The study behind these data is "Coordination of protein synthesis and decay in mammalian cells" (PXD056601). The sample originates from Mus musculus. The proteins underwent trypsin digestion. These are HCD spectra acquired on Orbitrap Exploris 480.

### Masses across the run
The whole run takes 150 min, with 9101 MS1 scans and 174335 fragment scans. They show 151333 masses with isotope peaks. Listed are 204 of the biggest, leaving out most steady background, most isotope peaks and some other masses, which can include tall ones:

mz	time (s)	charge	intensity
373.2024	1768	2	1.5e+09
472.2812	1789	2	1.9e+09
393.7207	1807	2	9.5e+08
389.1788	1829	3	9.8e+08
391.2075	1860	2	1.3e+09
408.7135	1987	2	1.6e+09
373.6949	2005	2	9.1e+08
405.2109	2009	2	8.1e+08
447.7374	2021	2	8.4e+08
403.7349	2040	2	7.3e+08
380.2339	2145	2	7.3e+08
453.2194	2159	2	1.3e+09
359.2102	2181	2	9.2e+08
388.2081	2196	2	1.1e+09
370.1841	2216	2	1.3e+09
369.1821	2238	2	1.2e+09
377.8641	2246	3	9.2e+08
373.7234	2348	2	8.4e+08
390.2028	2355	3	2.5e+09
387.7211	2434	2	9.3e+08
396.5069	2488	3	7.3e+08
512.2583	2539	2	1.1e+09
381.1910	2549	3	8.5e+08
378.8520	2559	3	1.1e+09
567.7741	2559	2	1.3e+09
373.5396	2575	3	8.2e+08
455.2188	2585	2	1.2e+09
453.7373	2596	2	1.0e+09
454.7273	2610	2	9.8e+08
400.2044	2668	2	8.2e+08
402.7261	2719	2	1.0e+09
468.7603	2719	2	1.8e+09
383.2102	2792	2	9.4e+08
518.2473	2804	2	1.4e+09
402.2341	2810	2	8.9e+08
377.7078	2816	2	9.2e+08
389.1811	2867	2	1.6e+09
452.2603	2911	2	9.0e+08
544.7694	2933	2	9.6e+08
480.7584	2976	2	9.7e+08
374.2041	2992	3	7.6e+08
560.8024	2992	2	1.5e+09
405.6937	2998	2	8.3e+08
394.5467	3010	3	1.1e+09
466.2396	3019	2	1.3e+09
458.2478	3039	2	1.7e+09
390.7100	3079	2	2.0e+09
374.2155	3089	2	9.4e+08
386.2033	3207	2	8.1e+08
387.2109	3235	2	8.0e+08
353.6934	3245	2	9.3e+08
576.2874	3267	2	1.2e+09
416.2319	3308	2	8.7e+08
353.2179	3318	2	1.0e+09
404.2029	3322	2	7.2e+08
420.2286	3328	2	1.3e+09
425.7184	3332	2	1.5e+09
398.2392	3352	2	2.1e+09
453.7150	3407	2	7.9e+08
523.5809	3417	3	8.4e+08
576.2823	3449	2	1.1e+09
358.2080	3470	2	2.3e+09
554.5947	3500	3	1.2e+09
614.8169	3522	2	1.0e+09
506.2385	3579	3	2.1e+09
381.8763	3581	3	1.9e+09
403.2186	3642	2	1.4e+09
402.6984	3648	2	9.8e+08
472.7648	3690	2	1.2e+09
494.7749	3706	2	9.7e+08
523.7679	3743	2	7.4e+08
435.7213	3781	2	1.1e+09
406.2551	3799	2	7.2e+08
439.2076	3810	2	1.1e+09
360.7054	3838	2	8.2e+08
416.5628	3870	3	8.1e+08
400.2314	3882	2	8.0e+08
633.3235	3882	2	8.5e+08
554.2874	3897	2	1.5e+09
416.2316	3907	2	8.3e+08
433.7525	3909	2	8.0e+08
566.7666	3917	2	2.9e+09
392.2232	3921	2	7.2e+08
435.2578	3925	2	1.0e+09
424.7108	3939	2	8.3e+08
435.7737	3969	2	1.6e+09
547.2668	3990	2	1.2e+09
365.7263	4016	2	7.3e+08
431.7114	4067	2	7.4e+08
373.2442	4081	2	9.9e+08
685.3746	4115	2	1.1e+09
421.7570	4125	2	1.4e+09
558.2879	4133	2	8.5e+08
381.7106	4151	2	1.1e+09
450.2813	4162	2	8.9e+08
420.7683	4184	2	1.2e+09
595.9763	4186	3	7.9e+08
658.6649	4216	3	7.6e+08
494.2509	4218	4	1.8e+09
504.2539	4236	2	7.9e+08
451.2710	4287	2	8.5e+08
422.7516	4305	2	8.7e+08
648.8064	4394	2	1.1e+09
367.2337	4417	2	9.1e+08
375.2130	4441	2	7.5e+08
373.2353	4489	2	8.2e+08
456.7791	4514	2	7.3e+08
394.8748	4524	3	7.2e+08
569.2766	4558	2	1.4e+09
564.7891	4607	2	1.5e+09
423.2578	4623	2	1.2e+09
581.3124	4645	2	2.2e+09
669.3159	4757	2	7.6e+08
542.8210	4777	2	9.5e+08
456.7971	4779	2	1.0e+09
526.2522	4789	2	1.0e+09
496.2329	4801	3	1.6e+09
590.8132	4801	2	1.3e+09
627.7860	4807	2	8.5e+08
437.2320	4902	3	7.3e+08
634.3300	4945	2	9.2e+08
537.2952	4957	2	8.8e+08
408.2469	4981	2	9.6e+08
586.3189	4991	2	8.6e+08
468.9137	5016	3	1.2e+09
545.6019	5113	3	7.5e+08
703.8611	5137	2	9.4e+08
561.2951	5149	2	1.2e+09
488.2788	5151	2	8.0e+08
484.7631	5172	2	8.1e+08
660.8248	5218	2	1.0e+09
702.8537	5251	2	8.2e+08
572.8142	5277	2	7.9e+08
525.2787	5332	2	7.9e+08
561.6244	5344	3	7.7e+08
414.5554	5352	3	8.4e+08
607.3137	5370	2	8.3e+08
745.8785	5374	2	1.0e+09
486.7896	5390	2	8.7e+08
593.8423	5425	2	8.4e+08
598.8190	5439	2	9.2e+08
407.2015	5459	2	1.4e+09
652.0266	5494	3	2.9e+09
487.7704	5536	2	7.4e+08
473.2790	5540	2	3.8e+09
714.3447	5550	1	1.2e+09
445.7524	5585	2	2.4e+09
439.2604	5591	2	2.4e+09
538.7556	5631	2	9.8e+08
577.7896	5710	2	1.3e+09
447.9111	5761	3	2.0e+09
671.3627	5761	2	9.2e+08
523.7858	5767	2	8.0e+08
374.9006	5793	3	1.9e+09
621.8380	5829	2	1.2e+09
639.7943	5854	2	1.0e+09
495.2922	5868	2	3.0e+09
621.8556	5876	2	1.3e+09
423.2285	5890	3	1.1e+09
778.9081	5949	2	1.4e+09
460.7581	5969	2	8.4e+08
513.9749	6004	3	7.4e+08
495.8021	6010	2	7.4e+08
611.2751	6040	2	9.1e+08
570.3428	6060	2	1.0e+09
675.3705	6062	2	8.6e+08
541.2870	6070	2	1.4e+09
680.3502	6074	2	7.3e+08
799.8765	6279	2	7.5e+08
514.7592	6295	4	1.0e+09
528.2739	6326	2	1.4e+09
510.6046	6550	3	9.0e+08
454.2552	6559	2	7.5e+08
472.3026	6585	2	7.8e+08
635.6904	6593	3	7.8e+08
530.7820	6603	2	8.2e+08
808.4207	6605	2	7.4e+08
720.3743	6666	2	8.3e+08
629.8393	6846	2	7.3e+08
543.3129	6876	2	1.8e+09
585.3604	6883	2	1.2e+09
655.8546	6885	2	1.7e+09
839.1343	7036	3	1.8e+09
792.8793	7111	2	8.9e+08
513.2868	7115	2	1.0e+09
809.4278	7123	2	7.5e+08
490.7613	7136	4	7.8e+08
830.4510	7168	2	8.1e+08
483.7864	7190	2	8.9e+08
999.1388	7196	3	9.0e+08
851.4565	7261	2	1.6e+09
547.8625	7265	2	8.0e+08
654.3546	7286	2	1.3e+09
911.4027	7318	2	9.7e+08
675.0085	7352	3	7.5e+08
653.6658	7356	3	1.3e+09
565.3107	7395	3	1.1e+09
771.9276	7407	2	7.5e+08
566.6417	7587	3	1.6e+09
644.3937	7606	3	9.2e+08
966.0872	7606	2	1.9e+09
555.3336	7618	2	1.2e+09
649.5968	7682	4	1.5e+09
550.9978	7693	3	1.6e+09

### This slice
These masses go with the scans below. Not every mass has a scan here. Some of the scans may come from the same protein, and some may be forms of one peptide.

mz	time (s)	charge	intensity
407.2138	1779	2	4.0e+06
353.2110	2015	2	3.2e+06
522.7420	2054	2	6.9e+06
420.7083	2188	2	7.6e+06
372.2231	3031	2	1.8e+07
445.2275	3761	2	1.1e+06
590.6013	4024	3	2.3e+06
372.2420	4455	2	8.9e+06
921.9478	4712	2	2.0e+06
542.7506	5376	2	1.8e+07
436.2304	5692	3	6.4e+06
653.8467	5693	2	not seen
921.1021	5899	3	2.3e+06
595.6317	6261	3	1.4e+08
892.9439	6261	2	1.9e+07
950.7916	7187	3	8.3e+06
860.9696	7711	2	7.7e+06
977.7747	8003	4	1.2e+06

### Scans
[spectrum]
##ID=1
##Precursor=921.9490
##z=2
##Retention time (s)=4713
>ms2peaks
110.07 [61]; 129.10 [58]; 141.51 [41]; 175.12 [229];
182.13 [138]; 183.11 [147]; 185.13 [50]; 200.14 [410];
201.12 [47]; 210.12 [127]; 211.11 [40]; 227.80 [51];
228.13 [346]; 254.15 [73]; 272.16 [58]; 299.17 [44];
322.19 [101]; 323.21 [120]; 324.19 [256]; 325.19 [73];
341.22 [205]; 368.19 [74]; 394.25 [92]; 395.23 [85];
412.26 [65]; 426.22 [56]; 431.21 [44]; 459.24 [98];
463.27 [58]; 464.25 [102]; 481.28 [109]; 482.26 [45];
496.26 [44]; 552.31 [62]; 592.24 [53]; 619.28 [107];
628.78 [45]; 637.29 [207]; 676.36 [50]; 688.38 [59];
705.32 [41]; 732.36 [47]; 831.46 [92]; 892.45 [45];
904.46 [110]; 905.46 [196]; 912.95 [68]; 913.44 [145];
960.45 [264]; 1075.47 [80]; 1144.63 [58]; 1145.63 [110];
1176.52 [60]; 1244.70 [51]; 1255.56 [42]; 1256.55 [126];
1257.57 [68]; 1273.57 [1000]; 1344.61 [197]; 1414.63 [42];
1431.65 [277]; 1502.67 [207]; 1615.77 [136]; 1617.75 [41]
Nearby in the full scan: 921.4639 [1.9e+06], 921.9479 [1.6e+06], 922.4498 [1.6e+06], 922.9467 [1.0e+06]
Ion assignments:
y(1) 175.12
y(2) 322.19
y(3) 459.24
y(4) 619.28
y(5) 732.36
y(7) 960.45
y(8) 1075.47
y(9) 1176.52
y(10) 1273.57
y(10)++ 637.29
y(11) 1344.61
y(12) 1431.65
y(13) 1502.67
y(14) 1615.77
b(2) 228.13
b(3) 341.22
b(4) 412.26
y(10)-H2O 1255.56
y(10)-NH3 1256.55
y(10)-NH3++ 628.78
y(12)-NH3 1414.63
b(2)-H2O 210.12
b(2)-NH3 211.11
b(3)-H2O 323.21
b(3)-NH3 324.19
b(4)-H2O 394.25
b(4)-NH3 395.23
b(5)-H2O 481.28
b(5)-NH3 482.26
b(6)-H2O 552.31
a(2) 200.14
precursor-H2O++ 912.95
precursor-NH3++ 913.44
int(LA) 185.13
int(LAS-H2O) 254.15
int(LAS) 272.16
Imm-H 110.07
Leading candidate: QVLASAPTDNNLC[+57.0215]HFR, 99%

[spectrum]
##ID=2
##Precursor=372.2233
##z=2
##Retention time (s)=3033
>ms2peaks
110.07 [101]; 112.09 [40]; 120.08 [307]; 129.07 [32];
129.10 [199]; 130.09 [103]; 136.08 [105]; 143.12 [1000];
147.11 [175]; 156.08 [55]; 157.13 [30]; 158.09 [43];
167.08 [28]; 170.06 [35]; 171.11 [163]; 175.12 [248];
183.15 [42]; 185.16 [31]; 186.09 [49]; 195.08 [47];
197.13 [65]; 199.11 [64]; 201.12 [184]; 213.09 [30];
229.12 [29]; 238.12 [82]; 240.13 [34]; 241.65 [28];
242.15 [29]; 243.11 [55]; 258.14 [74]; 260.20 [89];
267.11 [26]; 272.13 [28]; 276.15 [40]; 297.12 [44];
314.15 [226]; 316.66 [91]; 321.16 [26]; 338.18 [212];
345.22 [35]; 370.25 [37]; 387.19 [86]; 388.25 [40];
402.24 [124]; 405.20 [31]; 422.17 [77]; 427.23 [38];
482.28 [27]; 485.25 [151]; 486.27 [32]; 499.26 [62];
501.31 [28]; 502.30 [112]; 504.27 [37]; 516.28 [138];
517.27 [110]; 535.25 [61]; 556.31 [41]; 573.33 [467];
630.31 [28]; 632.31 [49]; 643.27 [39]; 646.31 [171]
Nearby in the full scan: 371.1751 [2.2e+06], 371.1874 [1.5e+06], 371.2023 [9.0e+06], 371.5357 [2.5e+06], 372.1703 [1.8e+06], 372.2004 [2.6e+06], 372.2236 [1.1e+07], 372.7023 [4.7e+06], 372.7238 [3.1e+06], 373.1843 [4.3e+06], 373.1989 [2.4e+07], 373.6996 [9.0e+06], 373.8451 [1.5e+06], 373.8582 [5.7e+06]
Ion assignments:
y(1) 147.11
y(2) 260.20
y(3) 388.25
y(4) 502.30
y(5) 573.33
b(2) 171.11
b(3) 242.15
y(1)-H2O 129.10
y(1)-NH3 130.09
y(3)-H2O 370.25
y(5)-NH3 556.31
b(4)-H2O 338.18
a(2) 143.12
int(ANQ) 314.15
int(LANQ) 427.23
Leading candidate: GLANQLK, 98%

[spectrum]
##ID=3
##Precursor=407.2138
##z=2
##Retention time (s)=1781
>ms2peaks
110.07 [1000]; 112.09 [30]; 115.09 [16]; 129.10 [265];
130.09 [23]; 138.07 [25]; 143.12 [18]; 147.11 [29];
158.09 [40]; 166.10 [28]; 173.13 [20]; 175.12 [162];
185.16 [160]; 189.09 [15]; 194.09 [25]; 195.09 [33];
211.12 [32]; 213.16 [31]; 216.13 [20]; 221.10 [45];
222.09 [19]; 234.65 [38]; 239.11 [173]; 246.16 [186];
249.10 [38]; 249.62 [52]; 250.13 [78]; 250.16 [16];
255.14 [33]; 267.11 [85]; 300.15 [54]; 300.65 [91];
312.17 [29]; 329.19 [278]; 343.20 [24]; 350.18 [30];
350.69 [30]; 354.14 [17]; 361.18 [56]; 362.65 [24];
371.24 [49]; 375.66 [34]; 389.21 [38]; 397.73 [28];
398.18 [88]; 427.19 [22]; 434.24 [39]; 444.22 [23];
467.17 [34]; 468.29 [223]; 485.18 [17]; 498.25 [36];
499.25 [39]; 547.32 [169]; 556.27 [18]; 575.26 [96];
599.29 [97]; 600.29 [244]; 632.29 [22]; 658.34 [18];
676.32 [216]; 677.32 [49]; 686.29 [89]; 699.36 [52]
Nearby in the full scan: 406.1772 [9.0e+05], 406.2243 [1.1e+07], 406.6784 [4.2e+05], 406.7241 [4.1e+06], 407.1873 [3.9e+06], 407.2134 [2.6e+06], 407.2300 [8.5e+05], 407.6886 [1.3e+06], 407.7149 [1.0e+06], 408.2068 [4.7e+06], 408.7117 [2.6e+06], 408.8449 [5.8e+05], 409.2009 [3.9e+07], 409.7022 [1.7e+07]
Ion assignments:
y(1) 175.12
y(4) 434.24
y(5) 547.32
b(2) 267.11
y(1)-NH3 158.09
b(2)-H2O 249.10
a(2) 239.11
Imm-H 110.07
Imm-R-NH3 112.09
Leading candidate: HELATSR, 75%
Likely co-fragmented peptide: HTMDGPR [z=2] - y(3) 329.19, y(4) 444.22, b(4) 485.18, y(5) 575.26

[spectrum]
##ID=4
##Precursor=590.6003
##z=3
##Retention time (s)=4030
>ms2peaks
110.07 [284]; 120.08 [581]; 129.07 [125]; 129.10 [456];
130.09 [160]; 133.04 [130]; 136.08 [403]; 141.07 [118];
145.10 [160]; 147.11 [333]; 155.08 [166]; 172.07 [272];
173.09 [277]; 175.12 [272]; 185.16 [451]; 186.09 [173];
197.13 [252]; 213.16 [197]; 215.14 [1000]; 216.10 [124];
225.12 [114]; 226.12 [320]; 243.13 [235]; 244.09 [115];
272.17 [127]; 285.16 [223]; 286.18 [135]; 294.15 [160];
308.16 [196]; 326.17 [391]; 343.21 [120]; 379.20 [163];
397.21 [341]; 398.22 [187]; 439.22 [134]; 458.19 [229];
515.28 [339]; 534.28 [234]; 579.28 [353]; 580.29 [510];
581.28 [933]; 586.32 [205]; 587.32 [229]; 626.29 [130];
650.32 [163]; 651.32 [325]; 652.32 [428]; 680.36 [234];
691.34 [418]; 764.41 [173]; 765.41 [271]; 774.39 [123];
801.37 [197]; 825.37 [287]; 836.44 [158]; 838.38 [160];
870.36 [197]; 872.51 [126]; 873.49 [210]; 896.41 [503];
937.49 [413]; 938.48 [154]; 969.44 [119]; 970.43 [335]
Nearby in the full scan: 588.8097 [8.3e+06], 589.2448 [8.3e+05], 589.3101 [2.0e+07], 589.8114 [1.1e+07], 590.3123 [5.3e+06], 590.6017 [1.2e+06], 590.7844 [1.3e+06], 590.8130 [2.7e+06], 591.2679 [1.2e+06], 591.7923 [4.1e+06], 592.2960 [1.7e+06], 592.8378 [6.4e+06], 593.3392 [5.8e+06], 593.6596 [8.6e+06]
Ion assignments:
y(1) 175.12
y(2) 272.17
y(3) 343.21
y(7) 801.37
b(4) 458.19
b(6) 626.29
b(8) 870.36
b(9) 969.44
Leading candidate: RADDPAEDVDVEDAPR, 90%

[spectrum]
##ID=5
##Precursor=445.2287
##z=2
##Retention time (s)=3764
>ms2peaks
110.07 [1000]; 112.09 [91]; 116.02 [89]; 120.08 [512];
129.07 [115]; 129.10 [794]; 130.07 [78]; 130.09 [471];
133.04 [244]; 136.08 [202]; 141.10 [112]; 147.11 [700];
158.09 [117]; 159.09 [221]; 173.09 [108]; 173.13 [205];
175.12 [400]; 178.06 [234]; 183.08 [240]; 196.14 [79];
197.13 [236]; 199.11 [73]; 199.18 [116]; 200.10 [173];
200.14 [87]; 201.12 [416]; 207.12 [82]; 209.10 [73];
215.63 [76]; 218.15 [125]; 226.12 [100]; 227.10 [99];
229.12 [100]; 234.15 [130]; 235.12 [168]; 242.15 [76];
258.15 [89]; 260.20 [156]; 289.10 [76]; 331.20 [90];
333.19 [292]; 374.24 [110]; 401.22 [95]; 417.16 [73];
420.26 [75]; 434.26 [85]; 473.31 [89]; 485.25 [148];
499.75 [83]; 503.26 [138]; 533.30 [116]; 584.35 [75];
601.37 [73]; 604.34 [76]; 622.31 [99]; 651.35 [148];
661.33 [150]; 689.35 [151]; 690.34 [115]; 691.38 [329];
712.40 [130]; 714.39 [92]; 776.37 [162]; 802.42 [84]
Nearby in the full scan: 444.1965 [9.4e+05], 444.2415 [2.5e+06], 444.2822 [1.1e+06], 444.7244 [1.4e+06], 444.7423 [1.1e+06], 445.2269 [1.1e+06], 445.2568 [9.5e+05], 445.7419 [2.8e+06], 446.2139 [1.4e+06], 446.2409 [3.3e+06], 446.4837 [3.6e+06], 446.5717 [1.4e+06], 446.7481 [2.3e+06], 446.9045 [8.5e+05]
Ion assignments:
y(1) 175.12
y(4) 503.26
y(6) 776.37
b(2) 201.12
y(1)-NH3 158.09
y(4)-H2O 485.25
a(2) 173.13
Imm-R-NH3 112.09
Imm-W 159.09
Leading candidate: LSWAQER, 98%

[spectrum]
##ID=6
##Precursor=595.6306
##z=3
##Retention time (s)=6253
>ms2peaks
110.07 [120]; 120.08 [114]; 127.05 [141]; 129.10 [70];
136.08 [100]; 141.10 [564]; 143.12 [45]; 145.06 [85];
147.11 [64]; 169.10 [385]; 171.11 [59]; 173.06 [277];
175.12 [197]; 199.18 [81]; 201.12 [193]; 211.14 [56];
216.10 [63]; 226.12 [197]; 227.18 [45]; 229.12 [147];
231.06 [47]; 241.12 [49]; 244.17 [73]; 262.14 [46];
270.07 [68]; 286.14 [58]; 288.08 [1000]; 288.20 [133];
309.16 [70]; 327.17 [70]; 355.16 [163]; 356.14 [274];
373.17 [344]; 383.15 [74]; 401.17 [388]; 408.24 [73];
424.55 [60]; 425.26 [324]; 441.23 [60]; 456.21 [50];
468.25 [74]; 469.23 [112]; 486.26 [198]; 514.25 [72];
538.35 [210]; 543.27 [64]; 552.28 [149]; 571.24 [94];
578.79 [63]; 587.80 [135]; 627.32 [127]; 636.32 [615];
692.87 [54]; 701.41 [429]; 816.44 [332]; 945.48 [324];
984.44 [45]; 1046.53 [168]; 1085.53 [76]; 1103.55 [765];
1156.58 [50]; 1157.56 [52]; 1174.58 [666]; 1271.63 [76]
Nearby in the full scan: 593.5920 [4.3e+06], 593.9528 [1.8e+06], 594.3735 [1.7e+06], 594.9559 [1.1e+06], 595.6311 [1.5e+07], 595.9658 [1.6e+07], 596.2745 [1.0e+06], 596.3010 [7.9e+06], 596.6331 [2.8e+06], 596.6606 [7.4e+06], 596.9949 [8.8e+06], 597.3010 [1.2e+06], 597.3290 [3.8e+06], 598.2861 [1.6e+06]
Ion assignments:
y(1) 175.12
y(2) 288.20
y(3) 425.26
y(4) 538.35
y(5) 701.41
y(6) 816.44
y(7) 945.48
y(8) 1046.53
y(9) 1103.55
y(9)++ 552.28
y(10) 1174.58
y(10)++ 587.80
y(11) 1271.63
y(11)++ 636.32
y(12)++ 692.87
b(2) 173.06
b(3) 288.08
b(4) 401.17
b(5) 514.25
y(3)-NH3 408.24
y(9)-H2O 1085.53
y(9)-H2O++ 543.27
y(10)-H2O 1156.58
y(10)-NH3 1157.56
y(10)-H2O++ 578.79
y(11)-H2O++ 627.32
b(3)-H2O 270.07
b(4)-H2O 383.15
a(2) 145.06
a(4) 373.17
a(5) 486.26
int(PA-CO) 141.10
int(PA) 169.10
int(LL-CO) 199.18
int(DL-CO) 201.12
int(LP) 211.14
int(PAG) 226.12
int(LL) 227.18
int(DL) 229.12
int(DD) 231.06
int(PAGT) 327.17
int(PAGTE) 456.21
int(PAGTED) 571.24
Imm-H 110.07
Imm-Y 136.08
Leading candidate: GDDLLPAGTEDYIHIR, 99%

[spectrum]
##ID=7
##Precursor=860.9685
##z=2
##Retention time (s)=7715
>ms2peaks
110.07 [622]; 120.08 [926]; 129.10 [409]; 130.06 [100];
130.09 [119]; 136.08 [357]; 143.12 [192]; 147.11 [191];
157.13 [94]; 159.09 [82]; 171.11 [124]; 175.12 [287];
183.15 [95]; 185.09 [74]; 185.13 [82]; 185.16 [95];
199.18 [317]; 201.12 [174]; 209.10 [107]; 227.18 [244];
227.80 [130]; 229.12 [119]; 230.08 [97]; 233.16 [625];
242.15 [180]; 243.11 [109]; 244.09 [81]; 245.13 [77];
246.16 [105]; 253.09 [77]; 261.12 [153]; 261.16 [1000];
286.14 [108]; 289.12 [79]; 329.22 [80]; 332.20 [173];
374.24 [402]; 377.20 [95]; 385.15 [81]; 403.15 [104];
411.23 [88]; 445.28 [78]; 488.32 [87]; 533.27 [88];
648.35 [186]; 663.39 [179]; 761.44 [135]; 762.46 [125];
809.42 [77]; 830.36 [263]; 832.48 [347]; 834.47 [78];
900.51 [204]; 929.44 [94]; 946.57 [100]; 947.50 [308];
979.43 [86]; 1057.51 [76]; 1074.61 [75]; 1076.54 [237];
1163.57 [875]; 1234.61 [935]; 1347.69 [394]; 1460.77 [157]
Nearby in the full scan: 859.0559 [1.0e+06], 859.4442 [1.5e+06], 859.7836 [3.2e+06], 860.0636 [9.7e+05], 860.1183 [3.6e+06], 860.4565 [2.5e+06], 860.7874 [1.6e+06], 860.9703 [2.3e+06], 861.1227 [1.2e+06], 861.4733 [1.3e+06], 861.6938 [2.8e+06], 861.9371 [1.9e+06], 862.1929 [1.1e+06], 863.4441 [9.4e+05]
Ion assignments:
y(1) 175.12
y(4) 488.32
y(5) 648.35
y(7) 832.48
y(8) 947.50
y(9) 1076.54
y(10) 1163.57
y(11) 1234.61
y(12) 1347.69
y(13) 1460.77
b(2) 261.16
b(3) 374.24
a(2) 233.16
int(LA-CO) 157.13
int(LA) 185.13
int(LL-CO) 199.18
int(TV) 201.12
int(LL) 227.18
Imm-F 120.08
Leading candidate: FLLLASEDALC[+57.0215]TVLR, 99%

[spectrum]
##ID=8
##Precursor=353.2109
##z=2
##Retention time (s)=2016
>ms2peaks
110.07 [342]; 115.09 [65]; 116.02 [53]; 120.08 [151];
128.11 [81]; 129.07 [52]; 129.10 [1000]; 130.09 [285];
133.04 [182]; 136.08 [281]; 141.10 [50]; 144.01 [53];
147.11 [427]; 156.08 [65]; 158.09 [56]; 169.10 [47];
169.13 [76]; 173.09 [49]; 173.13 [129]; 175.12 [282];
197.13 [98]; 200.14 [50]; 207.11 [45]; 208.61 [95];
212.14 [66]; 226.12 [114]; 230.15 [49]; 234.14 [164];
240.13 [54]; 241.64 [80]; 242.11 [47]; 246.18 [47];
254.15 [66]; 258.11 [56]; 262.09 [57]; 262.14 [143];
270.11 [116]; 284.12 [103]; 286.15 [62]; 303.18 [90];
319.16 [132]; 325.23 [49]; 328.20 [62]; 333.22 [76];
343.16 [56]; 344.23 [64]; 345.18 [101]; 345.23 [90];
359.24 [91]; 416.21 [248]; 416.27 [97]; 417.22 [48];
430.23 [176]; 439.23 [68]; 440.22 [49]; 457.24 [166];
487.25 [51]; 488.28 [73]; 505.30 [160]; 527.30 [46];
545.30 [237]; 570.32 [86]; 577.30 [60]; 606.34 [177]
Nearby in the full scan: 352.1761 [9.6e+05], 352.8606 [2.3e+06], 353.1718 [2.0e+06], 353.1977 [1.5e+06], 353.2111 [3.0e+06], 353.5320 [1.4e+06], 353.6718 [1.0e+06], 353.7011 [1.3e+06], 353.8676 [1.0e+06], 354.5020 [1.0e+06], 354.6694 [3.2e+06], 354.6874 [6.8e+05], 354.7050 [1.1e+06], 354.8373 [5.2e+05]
Ion assignments:
y(1) 147.11
y(2) 246.18
y(3) 333.22
y(5) 505.30
y(6) 606.34
y(1)-H2O 129.10
y(1)-NH3 130.09
a(2) 173.13
Leading candidate: VTTASVK, 98%
Likely co-fragmented peptide: KAQEIAPGDK [z=3] - b(2) 200.14, y(2) 262.14, y(3) 319.16, b(3) 328.20, b(4) 457.24, b(5) 570.32

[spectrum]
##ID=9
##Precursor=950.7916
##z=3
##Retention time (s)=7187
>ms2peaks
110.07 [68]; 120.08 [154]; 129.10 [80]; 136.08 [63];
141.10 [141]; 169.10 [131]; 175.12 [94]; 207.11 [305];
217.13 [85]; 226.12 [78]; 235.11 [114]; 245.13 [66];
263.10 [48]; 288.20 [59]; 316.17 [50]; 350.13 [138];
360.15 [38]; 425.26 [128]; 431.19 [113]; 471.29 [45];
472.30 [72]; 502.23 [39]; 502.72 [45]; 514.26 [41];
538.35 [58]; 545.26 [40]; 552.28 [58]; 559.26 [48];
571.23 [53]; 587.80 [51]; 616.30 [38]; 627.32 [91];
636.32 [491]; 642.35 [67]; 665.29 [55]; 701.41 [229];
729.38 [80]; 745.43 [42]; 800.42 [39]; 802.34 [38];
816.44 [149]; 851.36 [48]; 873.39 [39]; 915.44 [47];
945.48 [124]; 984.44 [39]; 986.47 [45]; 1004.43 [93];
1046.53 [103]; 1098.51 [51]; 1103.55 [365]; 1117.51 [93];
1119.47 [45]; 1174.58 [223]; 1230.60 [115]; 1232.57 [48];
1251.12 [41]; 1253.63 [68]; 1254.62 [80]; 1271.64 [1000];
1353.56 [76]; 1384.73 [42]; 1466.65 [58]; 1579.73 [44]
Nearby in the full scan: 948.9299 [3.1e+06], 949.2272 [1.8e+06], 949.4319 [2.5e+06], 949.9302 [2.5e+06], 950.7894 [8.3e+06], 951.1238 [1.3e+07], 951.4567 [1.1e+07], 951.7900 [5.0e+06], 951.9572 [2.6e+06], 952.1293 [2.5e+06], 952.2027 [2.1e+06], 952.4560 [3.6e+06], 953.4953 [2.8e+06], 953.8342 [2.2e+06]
Compared with scan 6, the neutral mass is about 1065.48 Da heavier. Recurring here: scan 6's y(7), y(8), y(9), y(9)++, y(10), y(10)++, y(11) and y(11)++. Shifted by that mass: that scan's b(3) to 1353.56 (b(13) here), b(4) to 1466.65 (b(14) here), b(5) to 1579.73 (b(15) here).
Ion assignments:
y(1) 175.12
y(2) 288.20
y(3) 425.26
y(4) 538.35
y(5) 701.41
y(6) 816.44
y(7) 945.48
y(8) 1046.53
y(9) 1103.55
y(9)++ 552.28
y(10) 1174.58
y(10)++ 587.80
y(11) 1271.64
y(11)++ 636.32
y(12) 1384.73
y(23)++ 1251.12
b(2) 235.11
b(3) 350.13
b(6) 665.29
b(8) 851.36
b(13) 1353.56
b(14) 1466.65
b(15) 1579.73
y(11)-H2O 1253.63
y(11)-NH3 1254.62
y(11)-H2O++ 627.32
a(2) 207.11
int(PA-CO) 141.10
int(PA) 169.10
int(PF-CO) 217.13
int(PAG) 226.12
int(PF) 245.13
int(FD) 263.10
int(PFA) 316.17
int(FDP) 360.15
int(DPFA) 431.19
int(PFADA) 502.23
int(PAGTED) 571.23
Imm-H 110.07
Imm-F 120.08
Imm-Y 136.08
Leading candidate: SFDPFADASKGDDLLPAGTEDYIHIR, 99%

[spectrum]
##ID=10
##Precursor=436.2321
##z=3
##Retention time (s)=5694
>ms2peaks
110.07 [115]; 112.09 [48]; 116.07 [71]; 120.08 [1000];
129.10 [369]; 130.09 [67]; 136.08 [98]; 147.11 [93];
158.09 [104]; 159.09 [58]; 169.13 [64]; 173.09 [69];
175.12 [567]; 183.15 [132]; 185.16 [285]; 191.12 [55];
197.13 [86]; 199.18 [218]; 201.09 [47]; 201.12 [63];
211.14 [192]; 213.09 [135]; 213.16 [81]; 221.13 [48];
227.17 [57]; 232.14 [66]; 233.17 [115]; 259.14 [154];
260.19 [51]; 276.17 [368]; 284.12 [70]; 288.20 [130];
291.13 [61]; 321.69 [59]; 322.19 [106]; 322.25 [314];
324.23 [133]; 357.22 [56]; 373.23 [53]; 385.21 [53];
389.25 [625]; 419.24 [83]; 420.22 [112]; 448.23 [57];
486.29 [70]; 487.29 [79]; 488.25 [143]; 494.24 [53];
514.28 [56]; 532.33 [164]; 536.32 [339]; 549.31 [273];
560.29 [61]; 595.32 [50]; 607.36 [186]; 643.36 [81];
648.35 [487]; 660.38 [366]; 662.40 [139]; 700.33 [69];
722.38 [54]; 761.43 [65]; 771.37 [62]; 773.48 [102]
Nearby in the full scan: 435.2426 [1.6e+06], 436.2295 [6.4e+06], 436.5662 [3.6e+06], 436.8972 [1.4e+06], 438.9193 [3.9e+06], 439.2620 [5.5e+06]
Ion assignments:
y(1) 175.12
y(2) 276.17
y(3) 389.25
y(4) 536.32
y(5) 607.36
y(6) 722.38
b(3) 373.23
b(4) 488.25
b(6) 700.33
b(7) 771.37
y(1)-NH3 158.09
y(2)-NH3 259.14
int(PDA) 284.12
int(KID) 357.22
Imm-R-NH3 112.09
Imm-F 120.08
Leading candidate: MKIDPDAFITR, 98%

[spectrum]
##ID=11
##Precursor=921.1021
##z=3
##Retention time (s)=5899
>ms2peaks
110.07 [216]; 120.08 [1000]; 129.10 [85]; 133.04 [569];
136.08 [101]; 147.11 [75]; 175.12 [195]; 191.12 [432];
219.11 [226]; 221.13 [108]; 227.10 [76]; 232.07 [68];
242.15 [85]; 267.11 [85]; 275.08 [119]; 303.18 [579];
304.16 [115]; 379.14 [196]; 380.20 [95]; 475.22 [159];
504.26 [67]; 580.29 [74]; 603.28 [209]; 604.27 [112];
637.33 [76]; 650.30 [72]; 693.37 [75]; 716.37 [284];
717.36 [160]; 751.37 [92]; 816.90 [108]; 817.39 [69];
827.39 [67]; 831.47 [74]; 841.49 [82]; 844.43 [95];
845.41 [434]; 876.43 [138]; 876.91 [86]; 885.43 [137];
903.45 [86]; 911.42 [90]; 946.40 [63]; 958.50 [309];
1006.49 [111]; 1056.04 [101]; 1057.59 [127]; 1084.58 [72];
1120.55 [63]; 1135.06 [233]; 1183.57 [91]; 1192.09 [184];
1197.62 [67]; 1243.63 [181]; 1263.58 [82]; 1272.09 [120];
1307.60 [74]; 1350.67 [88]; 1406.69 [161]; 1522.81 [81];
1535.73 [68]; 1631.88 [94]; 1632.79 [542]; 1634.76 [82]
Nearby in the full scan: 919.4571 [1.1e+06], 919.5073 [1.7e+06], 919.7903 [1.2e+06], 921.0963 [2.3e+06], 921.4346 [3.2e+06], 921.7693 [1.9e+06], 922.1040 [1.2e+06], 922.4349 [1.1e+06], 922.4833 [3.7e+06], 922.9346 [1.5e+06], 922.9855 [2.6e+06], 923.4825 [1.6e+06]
Ion assignments:
y(1) 175.12
y(2) 303.18
y(4) 475.22
y(5) 603.28
y(6) 716.37
y(7) 845.41
y(8) 958.50
y(11) 1243.63
y(12) 1406.69
y(13) 1535.73
y(14) 1632.79
y(14)++ 816.90
y(15)++ 885.43
y(17)++ 1006.49
y(18)++ 1056.04
y(20)++ 1135.06
y(21)++ 1192.09
y(22)++ 1272.09
y(23)++ 1307.60
b(2) 219.11
b(3) 379.14
y(7)-H2O 827.39
y(15)-H2O++ 876.43
y(15)-NH3++ 876.91
y(21)-NH3++ 1183.57
y(22)-NH3++ 1263.58
a(2) 191.12
int(PE) 227.10
int(AC[+57.0215]) 232.07
int(LQ) 242.15
int(EH) 267.11
int(C[+57.0215]N) 275.08
int(IEH) 380.20
Imm-H 110.07
Imm-F 120.08
Imm-C(cam) 133.04
Imm-Y 136.08
Leading candidate: FAC[+57.0215]NGTVIEHPEYGEVIQ[+0.9840]LQGDQR, 95%

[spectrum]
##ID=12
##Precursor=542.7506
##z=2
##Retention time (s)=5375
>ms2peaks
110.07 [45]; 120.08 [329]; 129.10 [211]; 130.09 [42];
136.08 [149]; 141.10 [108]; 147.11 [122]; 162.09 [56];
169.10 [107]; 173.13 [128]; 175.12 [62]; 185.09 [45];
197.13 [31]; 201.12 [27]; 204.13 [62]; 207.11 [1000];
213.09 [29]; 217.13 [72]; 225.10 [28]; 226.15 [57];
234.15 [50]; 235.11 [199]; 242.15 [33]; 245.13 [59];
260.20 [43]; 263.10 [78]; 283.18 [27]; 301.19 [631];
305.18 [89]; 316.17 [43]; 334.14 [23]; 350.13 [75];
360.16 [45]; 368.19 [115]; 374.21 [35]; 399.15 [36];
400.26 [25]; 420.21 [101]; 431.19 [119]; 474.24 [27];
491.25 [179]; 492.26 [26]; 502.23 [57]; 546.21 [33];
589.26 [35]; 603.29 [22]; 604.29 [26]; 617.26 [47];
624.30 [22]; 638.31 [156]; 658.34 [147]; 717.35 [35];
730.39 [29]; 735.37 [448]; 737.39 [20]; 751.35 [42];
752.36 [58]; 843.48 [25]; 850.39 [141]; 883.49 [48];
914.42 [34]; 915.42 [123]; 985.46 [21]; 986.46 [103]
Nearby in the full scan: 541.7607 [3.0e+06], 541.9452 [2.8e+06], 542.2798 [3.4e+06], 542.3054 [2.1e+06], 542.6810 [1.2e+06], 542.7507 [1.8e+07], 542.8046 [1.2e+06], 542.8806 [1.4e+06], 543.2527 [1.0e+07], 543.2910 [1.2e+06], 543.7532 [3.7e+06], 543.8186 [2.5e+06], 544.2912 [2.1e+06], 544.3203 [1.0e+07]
Relative to scan 9, this peptide measures about 1765.87 Da lighter. Recurring here: that scan's b(2) and b(3). Shifted by that mass, divided by the ion's charge: that scan's y(23)++ to 368.19 (y(7)++ here).
Ion assignments:
y(1) 147.11
y(2) 234.15
y(3) 305.18
y(4) 420.21
y(5) 491.25
y(6) 638.31
y(7) 735.37
y(7)++ 368.19
y(8) 850.39
b(2) 235.11
b(3) 350.13
y(1)-H2O 129.10
y(1)-NH3 130.09
y(7)-H2O 717.35
a(2) 207.11
int(DP-CO) 185.09
int(DP) 213.09
int(PF-CO) 217.13
int(PF) 245.13
int(FD) 263.10
int(PFA) 316.17
int(FDP) 360.16
int(DPFA) 431.19
int(PFADA) 502.23
int(PFADAS) 589.26
Imm-F 120.08
Leading candidate: SFDPFADASK, 99%

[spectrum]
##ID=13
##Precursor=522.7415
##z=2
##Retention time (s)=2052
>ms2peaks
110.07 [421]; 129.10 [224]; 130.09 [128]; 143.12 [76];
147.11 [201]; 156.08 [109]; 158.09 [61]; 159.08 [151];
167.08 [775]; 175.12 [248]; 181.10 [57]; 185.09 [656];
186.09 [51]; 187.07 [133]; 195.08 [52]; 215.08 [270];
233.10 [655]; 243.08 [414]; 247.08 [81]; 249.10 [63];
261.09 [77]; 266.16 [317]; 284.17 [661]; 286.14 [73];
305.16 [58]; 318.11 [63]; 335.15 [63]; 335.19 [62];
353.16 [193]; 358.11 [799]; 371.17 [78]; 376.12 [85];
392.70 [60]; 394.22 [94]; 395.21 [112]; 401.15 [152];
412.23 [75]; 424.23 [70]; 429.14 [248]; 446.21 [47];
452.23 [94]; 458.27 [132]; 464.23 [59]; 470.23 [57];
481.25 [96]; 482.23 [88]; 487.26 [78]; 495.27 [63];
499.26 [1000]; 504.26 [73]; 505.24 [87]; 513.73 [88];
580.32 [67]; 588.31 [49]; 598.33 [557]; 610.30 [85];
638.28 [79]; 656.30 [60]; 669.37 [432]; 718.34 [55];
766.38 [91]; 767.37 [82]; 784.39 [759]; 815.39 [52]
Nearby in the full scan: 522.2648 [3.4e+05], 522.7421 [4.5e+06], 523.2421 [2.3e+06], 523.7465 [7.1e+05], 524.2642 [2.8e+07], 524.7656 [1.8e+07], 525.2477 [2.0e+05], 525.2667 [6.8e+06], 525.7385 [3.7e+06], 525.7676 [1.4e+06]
Ion assignments:
y(1) 147.11
y(2) 284.17
y(3) 412.23
y(4) 499.26
y(5) 598.33
y(6) 669.37
y(6)++ 335.19
y(7) 784.39
y(7)++ 392.70
b(2) 261.09
b(3) 376.12
y(1)-H2O 129.10
y(1)-NH3 130.09
y(2)-H2O 266.16
y(3)-H2O 394.22
y(3)-NH3 395.21
y(4)-H2O 481.25
y(4)-NH3 482.23
y(5)-H2O 580.32
y(7)-H2O 766.38
y(7)-NH3 767.37
b(2)-H2O 243.08
b(3)-H2O 358.11
b(4)-H2O 429.14
a(2) 233.10
precursor-H2O++ 513.73
int(DA-CO) 159.08
int(DA) 187.07
int(MD) 247.08
int(DAV) 286.14
int(MDA) 318.11
int(SQH-H2O) 335.15
int(SQH) 353.16
int(VSQH) 452.23
Imm-H 110.07
Leading candidate: EMDAVSQHK, 99%

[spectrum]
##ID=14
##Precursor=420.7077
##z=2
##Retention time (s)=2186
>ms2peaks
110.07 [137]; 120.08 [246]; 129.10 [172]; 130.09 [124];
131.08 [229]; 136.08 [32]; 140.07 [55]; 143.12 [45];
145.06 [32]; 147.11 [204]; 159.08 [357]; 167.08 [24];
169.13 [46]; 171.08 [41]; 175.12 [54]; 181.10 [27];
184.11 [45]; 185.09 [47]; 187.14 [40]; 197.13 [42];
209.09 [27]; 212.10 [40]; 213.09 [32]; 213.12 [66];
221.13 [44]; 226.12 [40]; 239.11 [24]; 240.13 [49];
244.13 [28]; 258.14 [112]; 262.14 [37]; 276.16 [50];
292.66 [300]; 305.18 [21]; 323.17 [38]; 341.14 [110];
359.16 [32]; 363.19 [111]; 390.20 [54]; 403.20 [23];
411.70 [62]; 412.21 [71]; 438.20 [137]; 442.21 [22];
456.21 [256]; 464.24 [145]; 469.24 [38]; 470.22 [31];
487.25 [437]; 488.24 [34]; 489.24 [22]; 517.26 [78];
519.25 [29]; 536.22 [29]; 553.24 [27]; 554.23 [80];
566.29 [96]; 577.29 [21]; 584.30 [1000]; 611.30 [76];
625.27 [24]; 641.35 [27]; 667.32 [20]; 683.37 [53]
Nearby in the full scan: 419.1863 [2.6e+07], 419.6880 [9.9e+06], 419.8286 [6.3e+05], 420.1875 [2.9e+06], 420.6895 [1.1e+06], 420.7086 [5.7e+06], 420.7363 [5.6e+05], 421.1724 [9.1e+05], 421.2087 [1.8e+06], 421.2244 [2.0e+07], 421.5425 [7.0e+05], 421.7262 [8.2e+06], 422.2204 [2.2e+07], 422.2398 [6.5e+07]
Ion assignments:
y(1) 147.11
y(2) 276.16
y(3) 363.19
y(4) 464.24
y(5) 611.30
y(1)-H2O 129.10
y(1)-NH3 130.09
y(2)-H2O 258.14
b(2)-H2O 212.10
b(2)-NH3 213.09
precursor-H2O++ 411.70
Imm-F 120.08
Leading candidate: QTFTSEK, 99%

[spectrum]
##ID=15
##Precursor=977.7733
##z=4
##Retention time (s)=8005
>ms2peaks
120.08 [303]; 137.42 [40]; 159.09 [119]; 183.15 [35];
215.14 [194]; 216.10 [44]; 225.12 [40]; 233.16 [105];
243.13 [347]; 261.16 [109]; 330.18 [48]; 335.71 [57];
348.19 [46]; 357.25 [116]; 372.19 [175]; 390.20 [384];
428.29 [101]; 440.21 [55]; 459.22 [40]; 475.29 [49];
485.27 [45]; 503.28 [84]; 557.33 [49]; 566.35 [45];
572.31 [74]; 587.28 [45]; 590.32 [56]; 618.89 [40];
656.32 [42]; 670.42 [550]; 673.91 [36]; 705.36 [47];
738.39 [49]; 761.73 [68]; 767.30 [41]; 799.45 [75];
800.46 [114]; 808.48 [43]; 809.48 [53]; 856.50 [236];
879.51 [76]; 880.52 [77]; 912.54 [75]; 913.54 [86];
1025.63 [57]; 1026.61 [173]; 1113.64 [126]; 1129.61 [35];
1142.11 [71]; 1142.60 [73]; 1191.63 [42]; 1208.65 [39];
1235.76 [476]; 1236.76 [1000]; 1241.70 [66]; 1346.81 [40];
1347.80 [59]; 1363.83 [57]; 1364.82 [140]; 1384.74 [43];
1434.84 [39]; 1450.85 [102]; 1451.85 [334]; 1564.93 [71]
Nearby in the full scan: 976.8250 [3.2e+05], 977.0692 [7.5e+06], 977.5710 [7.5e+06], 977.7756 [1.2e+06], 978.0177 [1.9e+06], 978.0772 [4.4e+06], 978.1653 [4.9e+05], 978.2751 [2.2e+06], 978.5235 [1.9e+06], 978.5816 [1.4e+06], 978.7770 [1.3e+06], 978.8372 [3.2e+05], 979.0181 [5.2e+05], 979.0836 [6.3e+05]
Ion assignments:
y(6) 670.42
y(6)++ 335.71
y(7) 856.50
y(9) 1026.61
y(10) 1113.64
y(10)++ 557.33
y(11) 1241.70
Imm-W 159.09
Leading candidate: GDIPSTEQLAQEMLIISHHPSLVAVQSGLWPALLTR, 60%
Likely co-fragmented peptide: EIFLSQPILLELEAPLK [z=2] - b(2) 243.13, y(3) 357.25, b(3) 390.20, y(4) 428.29, b(4) 503.28, b(5) 590.32, y(7) 799.45, y(8) 912.54, y(9) 1025.63, y(11) 1235.76, y(13) 1450.85

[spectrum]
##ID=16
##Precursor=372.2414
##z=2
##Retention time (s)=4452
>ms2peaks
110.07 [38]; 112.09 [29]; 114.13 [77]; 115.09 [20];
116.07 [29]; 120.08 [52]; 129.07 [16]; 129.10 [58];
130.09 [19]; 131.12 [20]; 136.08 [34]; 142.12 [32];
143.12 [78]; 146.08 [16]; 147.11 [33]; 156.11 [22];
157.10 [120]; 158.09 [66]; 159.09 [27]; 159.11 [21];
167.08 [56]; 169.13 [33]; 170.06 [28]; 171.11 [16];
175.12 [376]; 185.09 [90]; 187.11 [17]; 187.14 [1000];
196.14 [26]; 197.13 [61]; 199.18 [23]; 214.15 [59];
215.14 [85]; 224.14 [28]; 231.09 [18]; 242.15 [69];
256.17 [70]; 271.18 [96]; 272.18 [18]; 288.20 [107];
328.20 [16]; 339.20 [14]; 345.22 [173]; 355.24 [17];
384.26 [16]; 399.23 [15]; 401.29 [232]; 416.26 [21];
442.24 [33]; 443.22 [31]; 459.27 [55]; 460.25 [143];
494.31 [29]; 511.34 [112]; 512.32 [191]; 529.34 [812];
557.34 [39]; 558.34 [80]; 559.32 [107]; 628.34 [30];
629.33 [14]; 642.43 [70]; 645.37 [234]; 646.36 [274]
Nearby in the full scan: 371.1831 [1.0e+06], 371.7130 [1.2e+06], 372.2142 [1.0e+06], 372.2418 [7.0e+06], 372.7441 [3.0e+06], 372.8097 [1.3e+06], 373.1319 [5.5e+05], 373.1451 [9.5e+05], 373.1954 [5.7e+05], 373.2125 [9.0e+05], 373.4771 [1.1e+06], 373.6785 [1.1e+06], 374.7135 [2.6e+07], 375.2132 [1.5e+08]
Ion assignments:
y(1) 175.12
y(2) 288.20
y(3) 345.22
y(4) 416.26
y(5) 529.34
y(6) 642.43
b(2) 215.14
y(1)-NH3 158.09
y(2)-NH3 271.18
y(3)-NH3 328.20
y(4)-NH3 399.23
y(5)-NH3 512.32
b(2)-H2O 197.13
a(2) 187.14
int(AG) 129.07
int(GI-CO) 143.12
int(GI) 171.11
int(LAG) 242.15
int(LLAG) 355.24
Imm-R-NH3 112.09
Leading candidate: TLLAGIR, 99%

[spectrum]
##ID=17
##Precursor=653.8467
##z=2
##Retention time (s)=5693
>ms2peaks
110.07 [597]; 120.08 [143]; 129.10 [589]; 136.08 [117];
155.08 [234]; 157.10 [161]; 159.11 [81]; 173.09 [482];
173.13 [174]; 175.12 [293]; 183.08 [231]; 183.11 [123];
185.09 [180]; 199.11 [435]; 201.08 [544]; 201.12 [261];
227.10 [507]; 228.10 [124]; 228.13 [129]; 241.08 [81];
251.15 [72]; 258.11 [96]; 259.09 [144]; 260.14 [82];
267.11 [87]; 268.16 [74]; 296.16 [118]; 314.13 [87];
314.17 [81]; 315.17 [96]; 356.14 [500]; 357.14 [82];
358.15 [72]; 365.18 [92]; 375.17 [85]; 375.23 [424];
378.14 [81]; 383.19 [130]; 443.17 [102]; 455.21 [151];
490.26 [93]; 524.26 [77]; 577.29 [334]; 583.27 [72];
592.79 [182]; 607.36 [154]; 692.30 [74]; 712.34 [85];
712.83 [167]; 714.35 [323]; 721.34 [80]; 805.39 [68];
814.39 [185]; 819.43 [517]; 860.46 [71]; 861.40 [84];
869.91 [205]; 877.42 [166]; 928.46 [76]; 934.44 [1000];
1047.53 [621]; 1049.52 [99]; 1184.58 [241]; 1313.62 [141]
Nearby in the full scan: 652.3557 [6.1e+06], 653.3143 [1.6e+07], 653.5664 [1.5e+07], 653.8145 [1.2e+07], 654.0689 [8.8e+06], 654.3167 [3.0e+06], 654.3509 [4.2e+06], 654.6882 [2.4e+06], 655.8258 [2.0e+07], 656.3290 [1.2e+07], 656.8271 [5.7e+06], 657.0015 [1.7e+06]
Ion assignments:
y(1) 175.12
y(5) 607.36
y(7) 819.43
b(2) 260.14
Imm-F 120.08
Leading candidate: MKIDPDAFITR, 90%
Likely co-fragmented peptide: EALSPEEVQSVQEHLGYHSDSLR [z=4] - b(2) 201.08, b(3) 314.17, y(3) 375.23, y(4) 490.26, y(5) 577.29, y(6) 714.35, y(7) 877.42, y(8) 934.44, y(9) 1047.53, y(10) 1184.58, y(11) 1313.62

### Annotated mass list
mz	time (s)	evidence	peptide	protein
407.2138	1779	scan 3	HELATSR (uncertain)	Hip1, if the peptide is right
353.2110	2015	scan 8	VTTASVK	Gcn1
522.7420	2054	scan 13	EMDAVSQHK	Gcn1
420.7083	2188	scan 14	QTFTSEK	Gcn1
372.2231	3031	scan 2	GLANQLK	Gcn1
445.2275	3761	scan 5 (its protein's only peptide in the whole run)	LSWAQER	Haghl (rests on one peptide)
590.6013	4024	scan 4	RADDPAEDVDVEDAPR	Nsd2
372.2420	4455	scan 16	TLLAGIR	Hip1
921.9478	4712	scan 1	QVLASAPTDNNLC[+57.0215]HFR	Pycr3
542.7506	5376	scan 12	SFDPFADASK	Eif1
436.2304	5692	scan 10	MKIDPDAFITR	Gcn1
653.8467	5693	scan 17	MKIDPDAFITR	Gcn1
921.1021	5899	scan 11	FAC[+57.0215]NGTVIEHPEYGEVIQ[+0.9840]LQGDQR	Eif1 (or a close relative)
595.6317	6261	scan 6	GDDLLPAGTEDYIHIR	Eif1 (or a close relative)
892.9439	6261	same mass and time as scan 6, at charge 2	GDDLLPAGTEDYIHIR	Eif1 (or a close relative)
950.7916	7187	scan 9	SFDPFADASKGDDLLPAGTEDYIHIR	Eif1
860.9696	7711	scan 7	FLLLASEDALC[+57.0215]TVLR	Gcn1
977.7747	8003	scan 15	GDIPSTEQLAQEMLIISHHPSLVAVQSGLWPALLTR (uncertain)	Gcn1, if the peptide is right

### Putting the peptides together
- Scans 2, 7, 8, 10, 13, 14 and 17: 6 peptides of Stalled ribosome sensor GCN1 (Gcn1, E9PVA8). These scans cover residues 18-24, 212-220, 302-308, 523-544 and 694-704 of its 2671 residues. Scan 15 may belong here too.
- Scans 6, 9, 11 and 12: 4 peptides of Eukaryotic translation initiation factor 1 (Eif1, P48024). These scans cover residues 9-34 and 67-90 of its 113 residues. 2 of the peptides could also come from a close relative.